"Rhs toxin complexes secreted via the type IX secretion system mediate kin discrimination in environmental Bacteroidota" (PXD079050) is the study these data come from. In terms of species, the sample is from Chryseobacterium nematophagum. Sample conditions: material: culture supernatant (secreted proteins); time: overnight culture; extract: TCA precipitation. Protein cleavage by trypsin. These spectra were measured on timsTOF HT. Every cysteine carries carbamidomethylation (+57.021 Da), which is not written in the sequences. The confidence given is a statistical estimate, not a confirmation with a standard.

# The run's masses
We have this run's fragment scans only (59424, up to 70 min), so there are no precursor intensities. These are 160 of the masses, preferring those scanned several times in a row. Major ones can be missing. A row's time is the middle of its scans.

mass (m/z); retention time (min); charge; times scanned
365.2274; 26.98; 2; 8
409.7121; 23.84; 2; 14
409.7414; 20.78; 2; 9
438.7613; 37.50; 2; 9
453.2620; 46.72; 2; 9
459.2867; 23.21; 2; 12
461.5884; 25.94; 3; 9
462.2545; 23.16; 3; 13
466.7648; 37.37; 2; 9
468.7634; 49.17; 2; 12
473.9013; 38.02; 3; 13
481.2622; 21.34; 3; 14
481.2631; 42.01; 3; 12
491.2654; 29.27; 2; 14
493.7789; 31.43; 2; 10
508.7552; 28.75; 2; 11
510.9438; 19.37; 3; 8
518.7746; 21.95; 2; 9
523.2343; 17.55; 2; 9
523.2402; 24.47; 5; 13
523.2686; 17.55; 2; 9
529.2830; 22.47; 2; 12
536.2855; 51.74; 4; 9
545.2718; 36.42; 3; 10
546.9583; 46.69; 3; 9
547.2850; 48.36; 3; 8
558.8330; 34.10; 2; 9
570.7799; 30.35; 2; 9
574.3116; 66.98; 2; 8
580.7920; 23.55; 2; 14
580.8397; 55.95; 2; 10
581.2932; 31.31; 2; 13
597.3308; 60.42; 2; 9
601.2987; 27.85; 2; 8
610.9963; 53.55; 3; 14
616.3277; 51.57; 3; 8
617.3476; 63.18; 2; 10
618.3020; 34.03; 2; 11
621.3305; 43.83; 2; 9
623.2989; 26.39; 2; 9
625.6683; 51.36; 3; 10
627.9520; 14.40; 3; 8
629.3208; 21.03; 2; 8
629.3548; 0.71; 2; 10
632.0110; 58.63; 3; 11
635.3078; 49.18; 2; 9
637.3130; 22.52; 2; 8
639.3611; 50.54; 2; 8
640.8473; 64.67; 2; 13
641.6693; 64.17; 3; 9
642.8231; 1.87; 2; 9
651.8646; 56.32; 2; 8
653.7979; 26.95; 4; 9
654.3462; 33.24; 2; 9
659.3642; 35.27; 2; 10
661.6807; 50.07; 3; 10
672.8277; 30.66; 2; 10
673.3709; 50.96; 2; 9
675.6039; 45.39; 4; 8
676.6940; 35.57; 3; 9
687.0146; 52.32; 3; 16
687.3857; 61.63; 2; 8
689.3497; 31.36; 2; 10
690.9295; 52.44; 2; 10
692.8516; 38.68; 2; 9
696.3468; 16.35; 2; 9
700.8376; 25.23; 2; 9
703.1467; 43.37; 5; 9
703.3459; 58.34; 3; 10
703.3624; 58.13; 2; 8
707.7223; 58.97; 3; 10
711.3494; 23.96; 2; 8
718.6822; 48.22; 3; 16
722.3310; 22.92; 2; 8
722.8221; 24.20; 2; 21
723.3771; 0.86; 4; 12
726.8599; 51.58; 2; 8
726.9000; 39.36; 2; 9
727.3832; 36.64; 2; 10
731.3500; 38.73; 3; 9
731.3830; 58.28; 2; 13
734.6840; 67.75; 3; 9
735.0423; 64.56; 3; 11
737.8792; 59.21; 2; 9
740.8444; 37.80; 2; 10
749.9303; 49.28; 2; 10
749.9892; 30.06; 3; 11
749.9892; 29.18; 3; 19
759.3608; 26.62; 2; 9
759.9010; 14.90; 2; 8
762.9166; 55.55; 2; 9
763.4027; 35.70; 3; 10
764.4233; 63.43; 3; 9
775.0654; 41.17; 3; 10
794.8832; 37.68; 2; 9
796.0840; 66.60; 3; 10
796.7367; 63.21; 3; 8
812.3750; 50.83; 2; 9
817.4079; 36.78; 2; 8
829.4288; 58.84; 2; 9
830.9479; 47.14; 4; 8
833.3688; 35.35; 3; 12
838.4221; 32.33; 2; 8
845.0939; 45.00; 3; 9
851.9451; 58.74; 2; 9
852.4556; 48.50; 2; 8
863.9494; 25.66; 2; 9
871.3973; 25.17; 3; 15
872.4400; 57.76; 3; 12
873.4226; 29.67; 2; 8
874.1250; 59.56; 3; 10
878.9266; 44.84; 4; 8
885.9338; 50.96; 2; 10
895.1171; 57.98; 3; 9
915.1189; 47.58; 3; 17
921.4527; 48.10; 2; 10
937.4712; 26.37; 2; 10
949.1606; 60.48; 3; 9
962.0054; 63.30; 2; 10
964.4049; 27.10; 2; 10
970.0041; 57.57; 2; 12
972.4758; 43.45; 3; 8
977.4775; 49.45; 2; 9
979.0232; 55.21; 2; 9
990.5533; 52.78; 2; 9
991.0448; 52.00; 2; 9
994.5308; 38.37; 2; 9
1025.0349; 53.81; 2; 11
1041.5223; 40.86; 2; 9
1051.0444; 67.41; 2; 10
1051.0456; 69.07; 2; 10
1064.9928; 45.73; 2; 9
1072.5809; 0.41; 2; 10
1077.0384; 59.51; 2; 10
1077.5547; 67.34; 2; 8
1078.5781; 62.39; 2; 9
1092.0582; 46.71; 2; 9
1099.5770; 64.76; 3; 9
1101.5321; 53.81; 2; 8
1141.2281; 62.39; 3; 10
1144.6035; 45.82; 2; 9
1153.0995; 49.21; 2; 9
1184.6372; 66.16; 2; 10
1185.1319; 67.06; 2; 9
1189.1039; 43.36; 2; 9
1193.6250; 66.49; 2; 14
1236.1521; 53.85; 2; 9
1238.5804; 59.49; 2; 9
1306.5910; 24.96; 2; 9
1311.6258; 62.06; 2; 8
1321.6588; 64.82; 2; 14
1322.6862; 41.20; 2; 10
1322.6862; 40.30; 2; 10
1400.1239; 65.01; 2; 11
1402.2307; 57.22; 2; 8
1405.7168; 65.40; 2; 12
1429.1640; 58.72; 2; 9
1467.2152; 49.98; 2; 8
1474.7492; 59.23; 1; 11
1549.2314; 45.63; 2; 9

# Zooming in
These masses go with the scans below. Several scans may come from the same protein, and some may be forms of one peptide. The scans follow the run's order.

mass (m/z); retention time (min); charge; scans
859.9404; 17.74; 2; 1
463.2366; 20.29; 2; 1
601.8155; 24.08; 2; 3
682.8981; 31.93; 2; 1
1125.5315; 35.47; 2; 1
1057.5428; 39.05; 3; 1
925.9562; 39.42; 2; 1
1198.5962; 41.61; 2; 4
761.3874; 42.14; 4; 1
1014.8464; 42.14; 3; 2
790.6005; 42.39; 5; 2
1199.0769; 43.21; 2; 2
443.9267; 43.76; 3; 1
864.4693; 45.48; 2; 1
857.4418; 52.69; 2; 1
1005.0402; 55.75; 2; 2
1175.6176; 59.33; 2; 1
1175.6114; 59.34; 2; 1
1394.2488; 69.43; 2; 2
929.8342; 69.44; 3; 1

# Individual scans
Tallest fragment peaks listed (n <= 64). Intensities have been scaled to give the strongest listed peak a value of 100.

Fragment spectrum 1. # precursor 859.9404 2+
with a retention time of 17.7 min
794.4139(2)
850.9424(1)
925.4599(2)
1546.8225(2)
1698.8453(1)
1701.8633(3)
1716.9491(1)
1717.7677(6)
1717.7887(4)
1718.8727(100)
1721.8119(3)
Rank 1: GDKVEHKYEITNTGK (prob. 0.60)
From: DUF1573 domain-containing protein (D1632_17555, A0A3M7L889), if the peptide is right
Fragment ions: 925.4599 y8, 1546.8225 y13, 794.4139 b7, 850.9424 p-H2O^2+, 1718.8727 p

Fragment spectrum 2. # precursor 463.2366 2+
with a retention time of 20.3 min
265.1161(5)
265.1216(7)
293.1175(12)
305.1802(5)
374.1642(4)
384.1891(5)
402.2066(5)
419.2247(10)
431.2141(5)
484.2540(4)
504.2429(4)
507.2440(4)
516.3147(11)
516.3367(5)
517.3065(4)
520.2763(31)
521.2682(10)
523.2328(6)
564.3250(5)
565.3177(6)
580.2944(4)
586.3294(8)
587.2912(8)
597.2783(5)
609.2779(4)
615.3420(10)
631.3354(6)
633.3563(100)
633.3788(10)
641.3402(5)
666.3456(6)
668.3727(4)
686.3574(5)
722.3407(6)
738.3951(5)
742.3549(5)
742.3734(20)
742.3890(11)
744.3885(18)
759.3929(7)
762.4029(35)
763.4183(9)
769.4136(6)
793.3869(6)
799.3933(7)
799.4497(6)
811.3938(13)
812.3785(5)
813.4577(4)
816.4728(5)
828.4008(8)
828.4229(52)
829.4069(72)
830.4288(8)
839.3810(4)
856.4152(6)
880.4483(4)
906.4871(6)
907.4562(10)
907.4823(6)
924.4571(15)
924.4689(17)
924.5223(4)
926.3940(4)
Rank 1: YEITNTGK (prob. 0.99)
From: DUF1573 domain-containing protein (D1632_17555, A0A3M7L889)
Fragment ions: 305.1802 y3, 419.2247 y4, 520.2763 y5, 633.3563 y6, 762.4029 y7, 293.1175 b2, 507.2440 b4, 722.3407 b6, 615.3420 y6-H2O, 744.3885 y7-H2O, 265.1161 a2

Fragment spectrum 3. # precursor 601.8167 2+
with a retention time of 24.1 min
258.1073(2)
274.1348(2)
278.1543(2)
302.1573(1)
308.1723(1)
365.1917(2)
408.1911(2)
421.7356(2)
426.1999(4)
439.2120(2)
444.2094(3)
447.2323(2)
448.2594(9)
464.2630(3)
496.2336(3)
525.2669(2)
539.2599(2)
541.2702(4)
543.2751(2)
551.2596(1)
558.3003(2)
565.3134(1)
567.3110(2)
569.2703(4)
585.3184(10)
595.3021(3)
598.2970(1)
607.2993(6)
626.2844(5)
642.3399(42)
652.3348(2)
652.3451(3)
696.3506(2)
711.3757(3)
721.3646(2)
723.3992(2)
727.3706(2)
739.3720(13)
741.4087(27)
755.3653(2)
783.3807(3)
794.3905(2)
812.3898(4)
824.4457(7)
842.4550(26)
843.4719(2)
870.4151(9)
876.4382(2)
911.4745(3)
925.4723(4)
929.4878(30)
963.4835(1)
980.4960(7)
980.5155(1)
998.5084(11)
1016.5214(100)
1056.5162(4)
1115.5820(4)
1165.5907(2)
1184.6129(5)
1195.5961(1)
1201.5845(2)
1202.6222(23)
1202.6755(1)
Rank 1: SVSSTVGHGLMK (prob. 0.99)
From: Diphosphomevalonate decarboxylase (D1632_07835, A0A3M7LBT9)
Fragment ions: 278.1543 y2, 448.2594 y4, 585.3184 y5, 642.3399 y6, 741.4087 y7, 842.4550 y8, 421.7356 y8^2+, 929.4878 y9, 1016.5214 y10, 1115.5820 y11, 558.3003 y11^2+, 755.3653 b8, 812.3898 b9, 925.4723 b10, 1056.5162 b11, 824.4457 y8-H2O, 911.4745 y9-H2O, 998.5084 y10-H2O, 444.2094 b5-H2O, 543.2751 b6-H2O, 727.3706 a8, 1202.6222 p, 308.1723 internal HGL, 365.1917 internal GHGL, 439.2120 internal HGLM

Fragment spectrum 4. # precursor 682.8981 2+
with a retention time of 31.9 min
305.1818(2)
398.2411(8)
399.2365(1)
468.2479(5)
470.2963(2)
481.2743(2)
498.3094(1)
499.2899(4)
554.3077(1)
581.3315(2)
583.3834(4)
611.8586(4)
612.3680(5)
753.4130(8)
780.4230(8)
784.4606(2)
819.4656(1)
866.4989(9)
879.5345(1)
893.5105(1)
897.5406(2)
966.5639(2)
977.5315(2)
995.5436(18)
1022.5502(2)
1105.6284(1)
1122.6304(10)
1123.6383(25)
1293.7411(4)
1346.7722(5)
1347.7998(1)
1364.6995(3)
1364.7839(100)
Rank 1: TLAALNSLYIASK (prob. 0.45) or TLAALNSLIYASK (prob. 0.10)
From: Tetratricopeptide repeat protein (D1631_01445, A0A3M7TBH1), if the peptide is right
Fragment ions under the best match: 305.1818 y3, 581.3315 y5, 470.2963 b5, 784.4606 b8, 1364.7839 p

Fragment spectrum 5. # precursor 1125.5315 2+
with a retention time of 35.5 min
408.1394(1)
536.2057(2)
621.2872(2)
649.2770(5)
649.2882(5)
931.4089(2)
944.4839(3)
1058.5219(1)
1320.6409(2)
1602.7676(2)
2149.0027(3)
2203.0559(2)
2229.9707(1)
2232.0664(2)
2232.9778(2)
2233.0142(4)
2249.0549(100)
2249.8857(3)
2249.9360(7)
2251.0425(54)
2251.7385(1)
Rank 1: YEDQIPANPSISYTLHNCK (prob. 0.60)
From: Diphosphomevalonate decarboxylase (D1632_07835, A0A3M7LBT9), if the peptide is right
Fragment ions: 408.1394 b3, 536.2057 b4, 649.2882 b5, 931.4089 b8, 621.2872 a5

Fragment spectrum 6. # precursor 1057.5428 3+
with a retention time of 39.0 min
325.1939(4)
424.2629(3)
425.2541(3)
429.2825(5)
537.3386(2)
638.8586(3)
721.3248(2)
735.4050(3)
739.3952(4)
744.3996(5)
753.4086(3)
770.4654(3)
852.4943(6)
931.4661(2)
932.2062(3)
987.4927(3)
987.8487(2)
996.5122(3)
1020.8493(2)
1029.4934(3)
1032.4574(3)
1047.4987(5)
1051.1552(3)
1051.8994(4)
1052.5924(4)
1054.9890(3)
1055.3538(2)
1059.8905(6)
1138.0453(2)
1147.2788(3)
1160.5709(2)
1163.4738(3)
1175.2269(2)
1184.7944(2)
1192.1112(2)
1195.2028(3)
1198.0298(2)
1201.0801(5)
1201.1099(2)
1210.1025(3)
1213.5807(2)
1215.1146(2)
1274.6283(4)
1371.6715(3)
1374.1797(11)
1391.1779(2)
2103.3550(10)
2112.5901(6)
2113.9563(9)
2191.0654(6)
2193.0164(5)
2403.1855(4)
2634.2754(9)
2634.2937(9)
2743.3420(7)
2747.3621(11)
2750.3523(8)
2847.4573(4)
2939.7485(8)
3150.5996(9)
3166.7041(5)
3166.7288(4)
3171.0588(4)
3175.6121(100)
Rank 1: NPLVISEVKPGCGCTAPDFTKEPIMPGKK (prob. 0.90)
From: DUF1573 domain-containing protein (D1632_17555, A0A3M7L889)
Fragment ions: 429.2825 y4, 770.4654 y7, 744.3996 y13^2+, 1047.4987 y19^2+, 2191.0654 y20, 2634.2754 y24, 2747.3621 y25, 1374.1797 y25^2+, 424.2629 b4, 537.3386 b5, 753.4086 b7, 852.4943 b8, 1201.0801 b22^2+, 1371.6715 b25^2+, 735.4050 b7-H2O

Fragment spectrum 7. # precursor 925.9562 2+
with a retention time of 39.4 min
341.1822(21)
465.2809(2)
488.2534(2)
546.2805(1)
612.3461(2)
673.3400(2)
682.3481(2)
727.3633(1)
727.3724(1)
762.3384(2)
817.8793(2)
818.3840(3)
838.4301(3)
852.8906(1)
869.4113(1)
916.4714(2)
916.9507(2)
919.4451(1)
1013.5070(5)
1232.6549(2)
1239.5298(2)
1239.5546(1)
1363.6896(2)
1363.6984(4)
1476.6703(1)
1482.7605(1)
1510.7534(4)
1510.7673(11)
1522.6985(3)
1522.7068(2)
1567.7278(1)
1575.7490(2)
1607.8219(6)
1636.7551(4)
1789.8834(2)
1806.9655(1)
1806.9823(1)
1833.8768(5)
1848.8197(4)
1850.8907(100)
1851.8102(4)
Rank 1: ITLHFDSTNFEGNVQ[Deamidated]K (prob. 0.85)
From: DUF1573 domain-containing protein (D1632_17555, A0A3M7L889)
Fragment ions: 546.2805 y5, 1239.5546 y11, 762.3384 y13^2+, 1636.7551 y14, 869.4113 y15^2+, 465.2809 b4, 612.3461 b5, 727.3724 b6, 1476.6703 b13, 1575.7490 b14, 852.8906 b15^2+, 916.9507 p-H2O^2+, 1850.8907 p

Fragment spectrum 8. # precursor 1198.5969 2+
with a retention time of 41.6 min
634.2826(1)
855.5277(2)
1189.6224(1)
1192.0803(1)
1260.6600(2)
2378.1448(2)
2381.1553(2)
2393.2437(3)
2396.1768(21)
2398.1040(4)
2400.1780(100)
Rank 1: ENYNISSQTVASSCPSNIALIK (prob. 0.60)
From: Diphosphomevalonate decarboxylase (D1632_07835, A0A3M7LBT9), if the peptide is right
Fragment ions: 855.5277 y8, 1189.6224 y11, 1260.6600 y12, 634.2826 b5, 2396.1768 p

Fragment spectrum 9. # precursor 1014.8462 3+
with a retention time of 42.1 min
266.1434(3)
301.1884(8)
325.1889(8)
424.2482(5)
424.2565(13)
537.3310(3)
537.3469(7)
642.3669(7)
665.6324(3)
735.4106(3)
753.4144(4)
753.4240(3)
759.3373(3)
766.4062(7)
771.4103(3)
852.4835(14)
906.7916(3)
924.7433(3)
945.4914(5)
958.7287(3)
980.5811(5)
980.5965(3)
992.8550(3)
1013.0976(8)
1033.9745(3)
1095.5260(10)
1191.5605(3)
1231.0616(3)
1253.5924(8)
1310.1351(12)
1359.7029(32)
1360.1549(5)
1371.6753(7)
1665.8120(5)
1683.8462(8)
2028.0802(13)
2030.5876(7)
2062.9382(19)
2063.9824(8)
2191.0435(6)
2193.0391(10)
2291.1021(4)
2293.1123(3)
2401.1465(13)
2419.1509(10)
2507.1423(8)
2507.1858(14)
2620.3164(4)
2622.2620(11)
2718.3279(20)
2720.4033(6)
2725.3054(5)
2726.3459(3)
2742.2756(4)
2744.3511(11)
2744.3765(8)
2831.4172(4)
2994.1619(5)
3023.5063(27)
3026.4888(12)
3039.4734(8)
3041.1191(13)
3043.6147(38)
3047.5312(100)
Compared with scan 6, this peptide measures about 128.09 Da lighter. Recurring here: that scan's b4, b5, b7, b8 and b25^2+. Shifted by that mass, divided by the ion's charge: that scan's y4 to 301.1884 (y3 here), y7 to 642.3669 (y6 here), y20 to 2062.9382 (y19 here), y25^2+ to 1310.1351 (y24^2+ here).
Rank 1: NPLVISEVKPGCGCTAPDFTKEPIMPGK (prob. 0.90)
From: DUF1573 domain-containing protein (D1632_17555, A0A3M7L889)
Fragment ions: 301.1884 y3, 642.3669 y6, 771.4103 y7, 1359.7029 y12, 766.4062 y14^2+, 2062.9382 y19, 2191.0435 y20, 2419.1509 y22, 1253.5924 y23^2+, 1310.1351 y24^2+, 2718.3279 y25, 2831.4172 y26, 325.1889 b3, 424.2565 b4, 537.3469 b5, 753.4144 b7, 852.4835 b8, 980.5811 b9, 1683.8462 b16, 2401.1465 b22, 1371.6753 b25^2+, 735.4106 b7-H2O, 1665.8120 b16-H2O, 2725.3054 b25-NH3

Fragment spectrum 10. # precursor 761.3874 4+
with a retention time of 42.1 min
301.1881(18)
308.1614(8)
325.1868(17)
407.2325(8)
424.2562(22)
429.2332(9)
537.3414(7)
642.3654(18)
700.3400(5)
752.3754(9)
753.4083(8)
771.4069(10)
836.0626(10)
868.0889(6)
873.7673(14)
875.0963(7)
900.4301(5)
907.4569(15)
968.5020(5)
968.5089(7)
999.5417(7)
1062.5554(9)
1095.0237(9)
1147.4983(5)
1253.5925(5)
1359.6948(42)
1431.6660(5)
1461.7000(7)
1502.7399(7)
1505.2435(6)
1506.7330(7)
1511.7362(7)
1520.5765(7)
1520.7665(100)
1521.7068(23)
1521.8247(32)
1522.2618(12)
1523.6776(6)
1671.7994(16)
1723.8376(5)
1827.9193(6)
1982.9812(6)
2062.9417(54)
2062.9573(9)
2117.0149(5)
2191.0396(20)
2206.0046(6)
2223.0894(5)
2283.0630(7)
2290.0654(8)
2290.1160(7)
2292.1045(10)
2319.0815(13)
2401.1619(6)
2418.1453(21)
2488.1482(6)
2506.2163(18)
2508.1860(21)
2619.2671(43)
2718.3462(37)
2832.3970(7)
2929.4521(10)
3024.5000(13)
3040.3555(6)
Same neutral mass as scan 9, in a different charge state and at about the same time. The peaks in common include scan 9's y3, y6, y7, y12, y19, y20, y23^2+ and y25.
Rank 1: NPLVISEVKPGCGCTAPDFTKEPIMPGK (prob. 0.90)
From: DUF1573 domain-containing protein (D1632_17555, A0A3M7L889)
Fragment ions: 301.1881 y3, 642.3654 y6, 771.4069 y7, 1359.6948 y12, 2062.9417 y19, 2191.0396 y20, 2290.1160 y21, 1253.5925 y23^2+, 836.0626 y23^3+, 2619.2671 y24, 873.7673 y24^3+, 2718.3462 y25, 325.1868 b3, 424.2562 b4, 537.3414 b5, 753.4083 b7, 1511.7362 b14, 2401.1619 b22, 2488.1482 y23-H2O, 308.1614 b3-NH3, 407.2325 b4-NH3, 429.2332 internal VISE

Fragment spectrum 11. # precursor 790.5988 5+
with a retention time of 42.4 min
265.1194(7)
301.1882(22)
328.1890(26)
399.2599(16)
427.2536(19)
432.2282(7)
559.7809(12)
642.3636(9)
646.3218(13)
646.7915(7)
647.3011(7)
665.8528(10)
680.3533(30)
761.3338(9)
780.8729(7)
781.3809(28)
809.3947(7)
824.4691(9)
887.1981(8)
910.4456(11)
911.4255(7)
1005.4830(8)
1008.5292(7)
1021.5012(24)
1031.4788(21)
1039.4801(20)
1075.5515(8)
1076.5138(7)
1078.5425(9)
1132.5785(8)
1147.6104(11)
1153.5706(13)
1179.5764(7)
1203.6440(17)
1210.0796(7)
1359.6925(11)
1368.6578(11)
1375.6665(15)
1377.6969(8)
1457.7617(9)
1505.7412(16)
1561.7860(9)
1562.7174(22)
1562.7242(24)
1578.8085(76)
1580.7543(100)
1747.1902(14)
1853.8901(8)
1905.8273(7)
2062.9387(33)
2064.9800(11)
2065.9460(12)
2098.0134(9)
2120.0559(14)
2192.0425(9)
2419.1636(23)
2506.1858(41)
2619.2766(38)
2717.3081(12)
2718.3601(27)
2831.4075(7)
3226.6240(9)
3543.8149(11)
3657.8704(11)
Against scan 10, the neutral mass is about 906.44 Da heavier. The peaks in common include that scan's y3, y6, y12, y19, y24 and y25.
Rank 1: YEITNTGKNPLVISEVKPGCGCTAPDFTKEPIMPGK (prob. 0.90)
From: DUF1573 domain-containing protein (D1632_17555, A0A3M7L889)
Fragment ions: 301.1882 y3, 432.2282 y4, 642.3636 y6, 1147.6104 y10, 1359.6925 y12, 680.3533 y12^2+, 2062.9387 y19, 2419.1636 y22, 1210.0796 y22^2+, 2506.1858 y23, 2619.2766 y24, 2718.3601 y25, 2831.4075 y26, 3543.8149 y33, 1021.5012 b9, 559.7809 b10^2+, 665.8528 b12^2+, 761.3338 b7-H2O, 1580.7543 b29-H2O^2+, 265.1194 a2

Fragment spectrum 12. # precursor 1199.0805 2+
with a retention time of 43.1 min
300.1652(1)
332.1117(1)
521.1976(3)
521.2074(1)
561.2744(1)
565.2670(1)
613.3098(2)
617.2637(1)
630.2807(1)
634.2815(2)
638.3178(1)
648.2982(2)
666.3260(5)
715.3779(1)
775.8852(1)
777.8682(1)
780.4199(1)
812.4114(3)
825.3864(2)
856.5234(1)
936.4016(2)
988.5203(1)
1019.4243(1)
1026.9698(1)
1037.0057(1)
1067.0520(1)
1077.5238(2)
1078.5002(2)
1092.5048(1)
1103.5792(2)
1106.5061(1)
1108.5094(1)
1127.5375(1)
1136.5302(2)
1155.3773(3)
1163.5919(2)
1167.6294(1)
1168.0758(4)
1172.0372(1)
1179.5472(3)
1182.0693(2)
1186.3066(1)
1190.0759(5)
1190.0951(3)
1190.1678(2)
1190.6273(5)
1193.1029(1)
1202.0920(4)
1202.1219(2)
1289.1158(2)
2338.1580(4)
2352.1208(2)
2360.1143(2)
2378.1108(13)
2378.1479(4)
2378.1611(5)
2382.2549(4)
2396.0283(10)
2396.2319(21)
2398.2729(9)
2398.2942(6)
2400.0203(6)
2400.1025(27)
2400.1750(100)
Rank 1: unidentified

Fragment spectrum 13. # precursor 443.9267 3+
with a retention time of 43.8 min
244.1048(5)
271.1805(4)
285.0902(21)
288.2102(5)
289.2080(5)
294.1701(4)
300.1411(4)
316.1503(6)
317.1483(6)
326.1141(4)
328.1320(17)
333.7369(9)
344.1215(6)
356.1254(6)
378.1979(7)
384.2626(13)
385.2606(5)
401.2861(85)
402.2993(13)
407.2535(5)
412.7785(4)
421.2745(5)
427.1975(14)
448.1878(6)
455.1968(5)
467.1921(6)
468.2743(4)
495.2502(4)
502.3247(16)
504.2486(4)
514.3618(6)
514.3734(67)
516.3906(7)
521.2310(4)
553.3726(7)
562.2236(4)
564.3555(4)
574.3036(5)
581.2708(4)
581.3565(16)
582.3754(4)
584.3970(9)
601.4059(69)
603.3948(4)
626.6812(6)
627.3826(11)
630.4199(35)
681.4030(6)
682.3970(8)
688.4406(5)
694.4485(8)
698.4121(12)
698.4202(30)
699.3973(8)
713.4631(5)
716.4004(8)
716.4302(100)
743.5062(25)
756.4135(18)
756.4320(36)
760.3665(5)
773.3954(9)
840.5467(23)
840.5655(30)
Rank 1: ENFVPLKEILK (prob. 0.90)
From: Diphosphomevalonate decarboxylase (D1632_07835, A0A3M7LBT9)
Fragment ions: 502.3247 y4, 630.4199 y5, 743.5062 y6, 840.5467 y7

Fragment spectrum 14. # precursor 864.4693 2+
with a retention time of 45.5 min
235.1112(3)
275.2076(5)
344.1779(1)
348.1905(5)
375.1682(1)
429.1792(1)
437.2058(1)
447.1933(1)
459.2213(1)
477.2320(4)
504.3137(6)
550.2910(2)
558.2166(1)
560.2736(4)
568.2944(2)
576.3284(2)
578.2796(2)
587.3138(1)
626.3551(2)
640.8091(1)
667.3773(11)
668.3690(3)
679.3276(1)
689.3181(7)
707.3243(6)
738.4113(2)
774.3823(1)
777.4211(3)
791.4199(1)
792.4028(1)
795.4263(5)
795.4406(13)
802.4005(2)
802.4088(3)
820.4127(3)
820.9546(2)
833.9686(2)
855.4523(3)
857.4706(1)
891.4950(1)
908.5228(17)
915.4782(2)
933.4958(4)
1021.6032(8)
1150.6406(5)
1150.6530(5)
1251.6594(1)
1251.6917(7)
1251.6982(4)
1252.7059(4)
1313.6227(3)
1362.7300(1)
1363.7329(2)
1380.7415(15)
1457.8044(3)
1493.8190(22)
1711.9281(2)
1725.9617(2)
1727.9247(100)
Rank 1: SFIETELLQYTQKK (prob. 0.99)
From: Diphosphomevalonate decarboxylase (D1632_07835, A0A3M7LBT9)
Fragment ions: 275.2076 y2, 504.3137 y4, 667.3773 y5, 795.4406 y6, 908.5228 y7, 1021.6032 y8, 1150.6406 y9, 1251.6917 y10, 626.3551 y10^2+, 1380.7415 y11, 1493.8190 y12, 820.9546 y13^2+, 235.1112 b2, 348.1905 b3, 477.2320 b4, 578.2796 b5, 707.3243 b6, 820.4127 b7, 933.4958 b8, 791.4199 b13^2+, 777.4211 y6-H2O, 891.4950 y7-NH3, 1362.7300 y11-H2O, 1363.7329 y11-NH3, 738.4113 y12-H2O^2+, 459.2213 b4-H2O, 560.2736 b5-H2O, 689.3181 b6-H2O, 802.4005 b7-H2O, 915.4782 b8-H2O, 550.2910 a5, 679.3276 a6, 855.4523 p-H2O^2+, 1727.9247 p, 1252.7059 y10 isotope

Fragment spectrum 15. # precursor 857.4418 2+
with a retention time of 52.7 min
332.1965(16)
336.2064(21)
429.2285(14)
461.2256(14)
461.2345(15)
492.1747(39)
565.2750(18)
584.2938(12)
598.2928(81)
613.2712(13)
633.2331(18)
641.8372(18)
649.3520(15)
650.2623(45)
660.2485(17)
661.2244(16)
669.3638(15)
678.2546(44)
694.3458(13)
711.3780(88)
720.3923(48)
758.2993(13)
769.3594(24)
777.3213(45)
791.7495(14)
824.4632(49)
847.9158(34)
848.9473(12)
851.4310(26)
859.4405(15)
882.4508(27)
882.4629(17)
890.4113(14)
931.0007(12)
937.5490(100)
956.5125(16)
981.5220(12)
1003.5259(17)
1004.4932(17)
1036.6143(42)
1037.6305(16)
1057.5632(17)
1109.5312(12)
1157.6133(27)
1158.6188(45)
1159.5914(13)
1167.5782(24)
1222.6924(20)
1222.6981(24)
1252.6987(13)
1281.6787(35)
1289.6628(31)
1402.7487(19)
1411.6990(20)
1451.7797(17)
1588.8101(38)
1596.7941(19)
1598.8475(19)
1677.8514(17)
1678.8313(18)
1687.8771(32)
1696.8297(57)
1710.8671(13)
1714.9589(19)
Rank 1: DFNDWVLLIHEGQK (prob. 0.99)
From: Diphosphomevalonate decarboxylase (D1632_07835, A0A3M7LBT9)
Fragment ions: 332.1965 y3, 461.2345 y4, 598.2928 y5, 711.3780 y6, 824.4632 y7, 937.5490 y8, 1036.6143 y9, 1222.6924 y10, 669.3638 y11^2+, 1451.7797 y12, 1598.8475 y13, 492.1747 b4, 678.2546 b5, 777.3213 b6, 890.4113 b7, 694.3458 y6-NH3, 660.2485 b5-H2O, 661.2244 b5-NH3, 650.2623 a5
Likely also present: VVHDNFGIVEGLMTTVHATTATQK, charge 3, m/z 857.11; its peaks: 336.2064 b3, 565.2750 b5, 649.3520 y6, 720.3923 y7, 769.3594 b7, 882.4508 b8, 956.5125 y9, 981.5220 b9, 1057.5632 y10, 1158.6188 y11, 1167.5782 b11, 1411.6990 b13, 1588.8101 y15, 1687.8771 y16

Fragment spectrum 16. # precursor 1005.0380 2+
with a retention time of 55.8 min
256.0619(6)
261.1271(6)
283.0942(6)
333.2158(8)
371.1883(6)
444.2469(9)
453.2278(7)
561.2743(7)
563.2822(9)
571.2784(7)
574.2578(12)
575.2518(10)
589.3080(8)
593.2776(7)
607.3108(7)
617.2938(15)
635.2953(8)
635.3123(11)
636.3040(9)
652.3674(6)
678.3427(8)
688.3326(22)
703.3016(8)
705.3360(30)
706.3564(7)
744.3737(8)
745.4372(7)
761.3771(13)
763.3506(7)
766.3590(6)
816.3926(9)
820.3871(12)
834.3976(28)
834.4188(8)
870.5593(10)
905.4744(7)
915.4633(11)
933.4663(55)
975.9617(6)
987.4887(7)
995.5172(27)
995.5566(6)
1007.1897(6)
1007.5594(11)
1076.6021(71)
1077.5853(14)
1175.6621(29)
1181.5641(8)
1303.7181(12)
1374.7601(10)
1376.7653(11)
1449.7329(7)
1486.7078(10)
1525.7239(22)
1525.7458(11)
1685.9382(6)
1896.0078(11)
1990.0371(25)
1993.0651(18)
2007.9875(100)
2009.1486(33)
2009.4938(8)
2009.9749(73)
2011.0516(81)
Rank 1: IEGATYAQVAPYIADIVSK (prob. 0.90)
From: RHS repeat protein (D1632_02290, A0A3M7LE58)
Fragment ions: 333.2158 y3, 745.4372 y7, 1076.6021 y10, 1175.6621 y11, 1303.7181 y12, 652.3674 y12^2+, 1374.7601 y13, 1896.0078 y18, 371.1883 b4, 635.2953 b6, 834.3976 b8, 933.4663 b9, 617.2938 b6-H2O, 688.3326 b7-H2O, 816.3926 b8-H2O, 915.4633 b9-H2O, 987.4887 b10-NH3, 607.3108 a6, 905.4744 a9

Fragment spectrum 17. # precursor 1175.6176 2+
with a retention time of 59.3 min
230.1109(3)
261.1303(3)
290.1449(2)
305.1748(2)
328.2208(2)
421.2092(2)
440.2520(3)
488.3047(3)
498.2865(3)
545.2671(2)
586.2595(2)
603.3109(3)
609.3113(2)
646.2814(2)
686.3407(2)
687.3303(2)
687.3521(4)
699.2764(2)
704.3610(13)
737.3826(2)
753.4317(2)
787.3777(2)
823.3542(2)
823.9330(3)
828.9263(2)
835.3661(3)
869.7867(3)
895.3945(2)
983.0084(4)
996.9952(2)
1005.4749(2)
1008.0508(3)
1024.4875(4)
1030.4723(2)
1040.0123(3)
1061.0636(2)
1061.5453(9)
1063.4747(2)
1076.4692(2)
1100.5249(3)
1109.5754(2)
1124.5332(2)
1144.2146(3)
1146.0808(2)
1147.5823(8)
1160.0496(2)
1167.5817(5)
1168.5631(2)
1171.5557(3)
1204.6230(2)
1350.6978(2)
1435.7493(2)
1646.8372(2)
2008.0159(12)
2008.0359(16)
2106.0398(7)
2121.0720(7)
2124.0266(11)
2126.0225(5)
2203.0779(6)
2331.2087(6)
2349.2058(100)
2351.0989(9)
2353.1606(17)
Rank 1: TQLPYTPQAFPVELMTISGEK (prob. 0.90)
From: DUF853 family protein (D1632_01370, A0A3M7LGJ4)
Fragment ions: 1350.6978 y12, 1646.8372 y15, 823.9330 y15^2+, 2008.0159 y18, 2121.0720 y19, 1061.0636 y19^2+, 230.1109 b2, 440.2520 b4, 603.3109 b5, 704.3610 b6, 1147.5823 b10, 686.3407 b6-H2O, 687.3303 b6-NH3

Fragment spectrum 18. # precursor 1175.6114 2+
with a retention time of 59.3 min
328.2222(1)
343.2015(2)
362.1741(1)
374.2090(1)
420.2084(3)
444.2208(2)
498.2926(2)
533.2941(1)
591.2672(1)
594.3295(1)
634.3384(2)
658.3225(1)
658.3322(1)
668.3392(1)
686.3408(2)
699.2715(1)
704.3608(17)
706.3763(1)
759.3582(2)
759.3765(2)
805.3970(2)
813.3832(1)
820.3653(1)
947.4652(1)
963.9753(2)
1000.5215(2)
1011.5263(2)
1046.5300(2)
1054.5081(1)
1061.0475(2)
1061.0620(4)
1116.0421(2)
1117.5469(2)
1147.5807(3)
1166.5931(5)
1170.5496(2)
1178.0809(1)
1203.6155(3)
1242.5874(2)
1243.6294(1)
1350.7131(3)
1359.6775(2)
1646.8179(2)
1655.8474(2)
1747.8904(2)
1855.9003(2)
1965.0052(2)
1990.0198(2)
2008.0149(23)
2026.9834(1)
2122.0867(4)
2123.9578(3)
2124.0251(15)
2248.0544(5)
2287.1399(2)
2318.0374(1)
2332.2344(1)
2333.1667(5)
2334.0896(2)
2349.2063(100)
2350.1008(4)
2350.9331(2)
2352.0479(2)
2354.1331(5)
Same precursor as scan 17 and at about the same time. The peaks in common include that scan's b6, b10, y12, y15, y18 and y19^2+.
Rank 1: TQLPYTPQAFPVELMTISGEK (prob. 0.90)
From: DUF853 family protein (D1632_01370, A0A3M7LGJ4)
Fragment ions: 420.2084 y4, 533.2941 y5, 634.3384 y6, 1203.6155 y11, 1350.7131 y12, 1646.8179 y15, 1747.8904 y16, 2008.0149 y18, 1061.0475 y19^2+, 343.2015 b3, 704.3608 b6, 1000.5215 b9, 1147.5807 b10, 947.4652 y17-NH3^2+, 1990.0198 y18-H2O, 686.3408 b6-H2O, 1166.5931 p-H2O^2+, 374.2090 internal LPY, 444.2208 internal PQAF, 658.3225 internal PYTPQA

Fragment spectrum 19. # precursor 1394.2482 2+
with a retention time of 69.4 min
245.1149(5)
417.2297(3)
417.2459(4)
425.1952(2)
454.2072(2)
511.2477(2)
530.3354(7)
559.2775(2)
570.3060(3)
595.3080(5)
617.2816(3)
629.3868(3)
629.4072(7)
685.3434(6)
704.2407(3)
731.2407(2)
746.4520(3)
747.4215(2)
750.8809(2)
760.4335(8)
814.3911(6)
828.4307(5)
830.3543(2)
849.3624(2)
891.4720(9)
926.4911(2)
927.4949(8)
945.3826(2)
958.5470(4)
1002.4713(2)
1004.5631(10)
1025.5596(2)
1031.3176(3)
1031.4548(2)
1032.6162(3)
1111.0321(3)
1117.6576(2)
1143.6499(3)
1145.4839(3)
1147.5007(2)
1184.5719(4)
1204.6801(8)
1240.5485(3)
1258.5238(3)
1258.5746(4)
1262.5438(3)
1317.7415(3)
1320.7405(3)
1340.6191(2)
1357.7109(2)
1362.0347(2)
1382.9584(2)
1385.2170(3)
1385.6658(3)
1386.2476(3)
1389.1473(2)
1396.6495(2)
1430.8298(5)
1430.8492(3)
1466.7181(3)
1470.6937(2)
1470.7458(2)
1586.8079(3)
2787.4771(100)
Rank 1: IIDIDDEDESLVILSLLMMVLLER (prob. 0.99)
From: Uncharacterized protein (D1631_15265, A0A3M7TKK4)
Fragment ions: 417.2459 y3, 530.3354 y4, 629.4072 y5, 760.4335 y6, 891.4720 y7, 1004.5631 y8, 1117.6576 y9, 1204.6801 y10, 1317.7415 y11, 1430.8492 y12, 570.3060 b5, 685.3434 b6, 814.3911 b7, 1145.4839 b10, 1258.5746 b11, 1470.7458 b13, 1240.5485 b11-H2O, 1385.2170 p-H2O^2+, 2787.4771 p

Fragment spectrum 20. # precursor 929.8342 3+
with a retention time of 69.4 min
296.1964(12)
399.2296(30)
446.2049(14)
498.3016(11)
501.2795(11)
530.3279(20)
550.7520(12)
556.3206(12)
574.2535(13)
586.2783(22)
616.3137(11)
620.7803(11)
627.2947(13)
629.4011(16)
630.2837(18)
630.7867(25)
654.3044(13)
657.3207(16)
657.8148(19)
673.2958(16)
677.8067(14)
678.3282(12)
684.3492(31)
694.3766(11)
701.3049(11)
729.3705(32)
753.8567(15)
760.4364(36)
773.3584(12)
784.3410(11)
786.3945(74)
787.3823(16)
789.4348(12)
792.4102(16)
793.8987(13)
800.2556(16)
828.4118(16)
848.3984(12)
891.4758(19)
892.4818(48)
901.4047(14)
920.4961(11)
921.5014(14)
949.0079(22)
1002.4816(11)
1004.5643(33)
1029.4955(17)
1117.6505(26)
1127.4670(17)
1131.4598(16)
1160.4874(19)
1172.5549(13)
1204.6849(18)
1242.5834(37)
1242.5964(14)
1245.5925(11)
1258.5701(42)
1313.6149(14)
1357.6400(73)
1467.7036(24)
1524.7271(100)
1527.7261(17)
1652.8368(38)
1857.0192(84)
Same neutral mass as scan 19, in a different charge state and at about the same time. Shared peaks include that scan's b11, y4, y5, y6, y7, y8, y9 and y10.
Rank 1: IIDIDDEDESLVILSLLMMVLLER (prob. 0.90)
From: Uncharacterized protein (D1631_15265, A0A3M7TKK4)
Fragment ions: 530.3279 y4, 629.4011 y5, 760.4364 y6, 891.4758 y7, 1004.5643 y8, 1117.6505 y9, 1204.6849 y10, 1258.5701 b11, 1357.6400 b12, 399.2296 y3-H2O, 1127.4670 b10-H2O, 1652.8368 b15-H2O

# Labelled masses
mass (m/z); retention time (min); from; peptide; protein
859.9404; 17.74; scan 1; GDKVEHKYEITNTGK (uncertain); DUF1573 domain-containing protein (A0A3M7L889), if the peptide is right
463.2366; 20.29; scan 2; YEITNTGK; DUF1573 domain-containing protein (A0A3M7L889)
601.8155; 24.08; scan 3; SVSSTVGHGLMK; Diphosphomevalonate decarboxylase (A0A3M7LBT9)
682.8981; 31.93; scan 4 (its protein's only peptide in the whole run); TLAALNSLYIASK (only a guess); Tetratricopeptide repeat protein (A0A3M7TBH1), if the peptide is right (rests on one peptide)
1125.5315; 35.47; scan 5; YEDQIPANPSISYTLHNCK (uncertain); Diphosphomevalonate decarboxylase (A0A3M7LBT9), if the peptide is right
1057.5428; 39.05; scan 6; NPLVISEVKPGCGCTAPDFTKEPIMPGKK; DUF1573 domain-containing protein (A0A3M7L889)
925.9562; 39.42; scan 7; ITLHFDSTNFEGNVQ[Deamidated]K; DUF1573 domain-containing protein (A0A3M7L889)
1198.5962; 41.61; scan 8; ENYNISSQTVASSCPSNIALIK (uncertain); Diphosphomevalonate decarboxylase (A0A3M7LBT9), if the peptide is right
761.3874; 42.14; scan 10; NPLVISEVKPGCGCTAPDFTKEPIMPGK; DUF1573 domain-containing protein (A0A3M7L889)
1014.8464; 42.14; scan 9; NPLVISEVKPGCGCTAPDFTKEPIMPGK; DUF1573 domain-containing protein (A0A3M7L889)
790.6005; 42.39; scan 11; YEITNTGKNPLVISEVKPGCGCTAPDFTKEPIMPGK; DUF1573 domain-containing protein (A0A3M7L889)
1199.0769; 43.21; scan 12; unknown; -
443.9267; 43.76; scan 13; ENFVPLKEILK; Diphosphomevalonate decarboxylase (A0A3M7LBT9)
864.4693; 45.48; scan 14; SFIETELLQYTQKK; Diphosphomevalonate decarboxylase (A0A3M7LBT9)
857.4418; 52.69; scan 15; DFNDWVLLIHEGQK; Diphosphomevalonate decarboxylase (A0A3M7LBT9)
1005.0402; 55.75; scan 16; IEGATYAQVAPYIADIVSK; RHS repeat protein (A0A3M7LE58)
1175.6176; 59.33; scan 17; TQLPYTPQAFPVELMTISGEK; DUF853 family protein (A0A3M7LGJ4)
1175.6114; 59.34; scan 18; TQLPYTPQAFPVELMTISGEK; DUF853 family protein (A0A3M7LGJ4)
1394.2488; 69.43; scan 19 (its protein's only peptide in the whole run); IIDIDDEDESLVILSLLMMVLLER; Uncharacterized protein (A0A3M7TKK4) (rests on one peptide)
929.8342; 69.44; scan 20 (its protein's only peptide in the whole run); IIDIDDEDESLVILSLLMMVLLER; Uncharacterized protein (A0A3M7TKK4) (rests on one peptide)

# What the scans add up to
- Scans 2, 6, 7, 9, 10 and 11: 5 peptides of DUF1573 domain-containing protein (D1632_17555, A0A3M7L889). These scans cover residues 90-126 and 129-144 of its 167 residues. Scan 1 may belong here too.
- Scans 3, 13, 14 and 15: 4 peptides of Diphosphomevalonate decarboxylase (D1632_07835, A0A3M7LBT9). These scans cover residues 202-227, 241-251 and 330-343 of its 352 residues. Scans 5 and 8 may belong here too.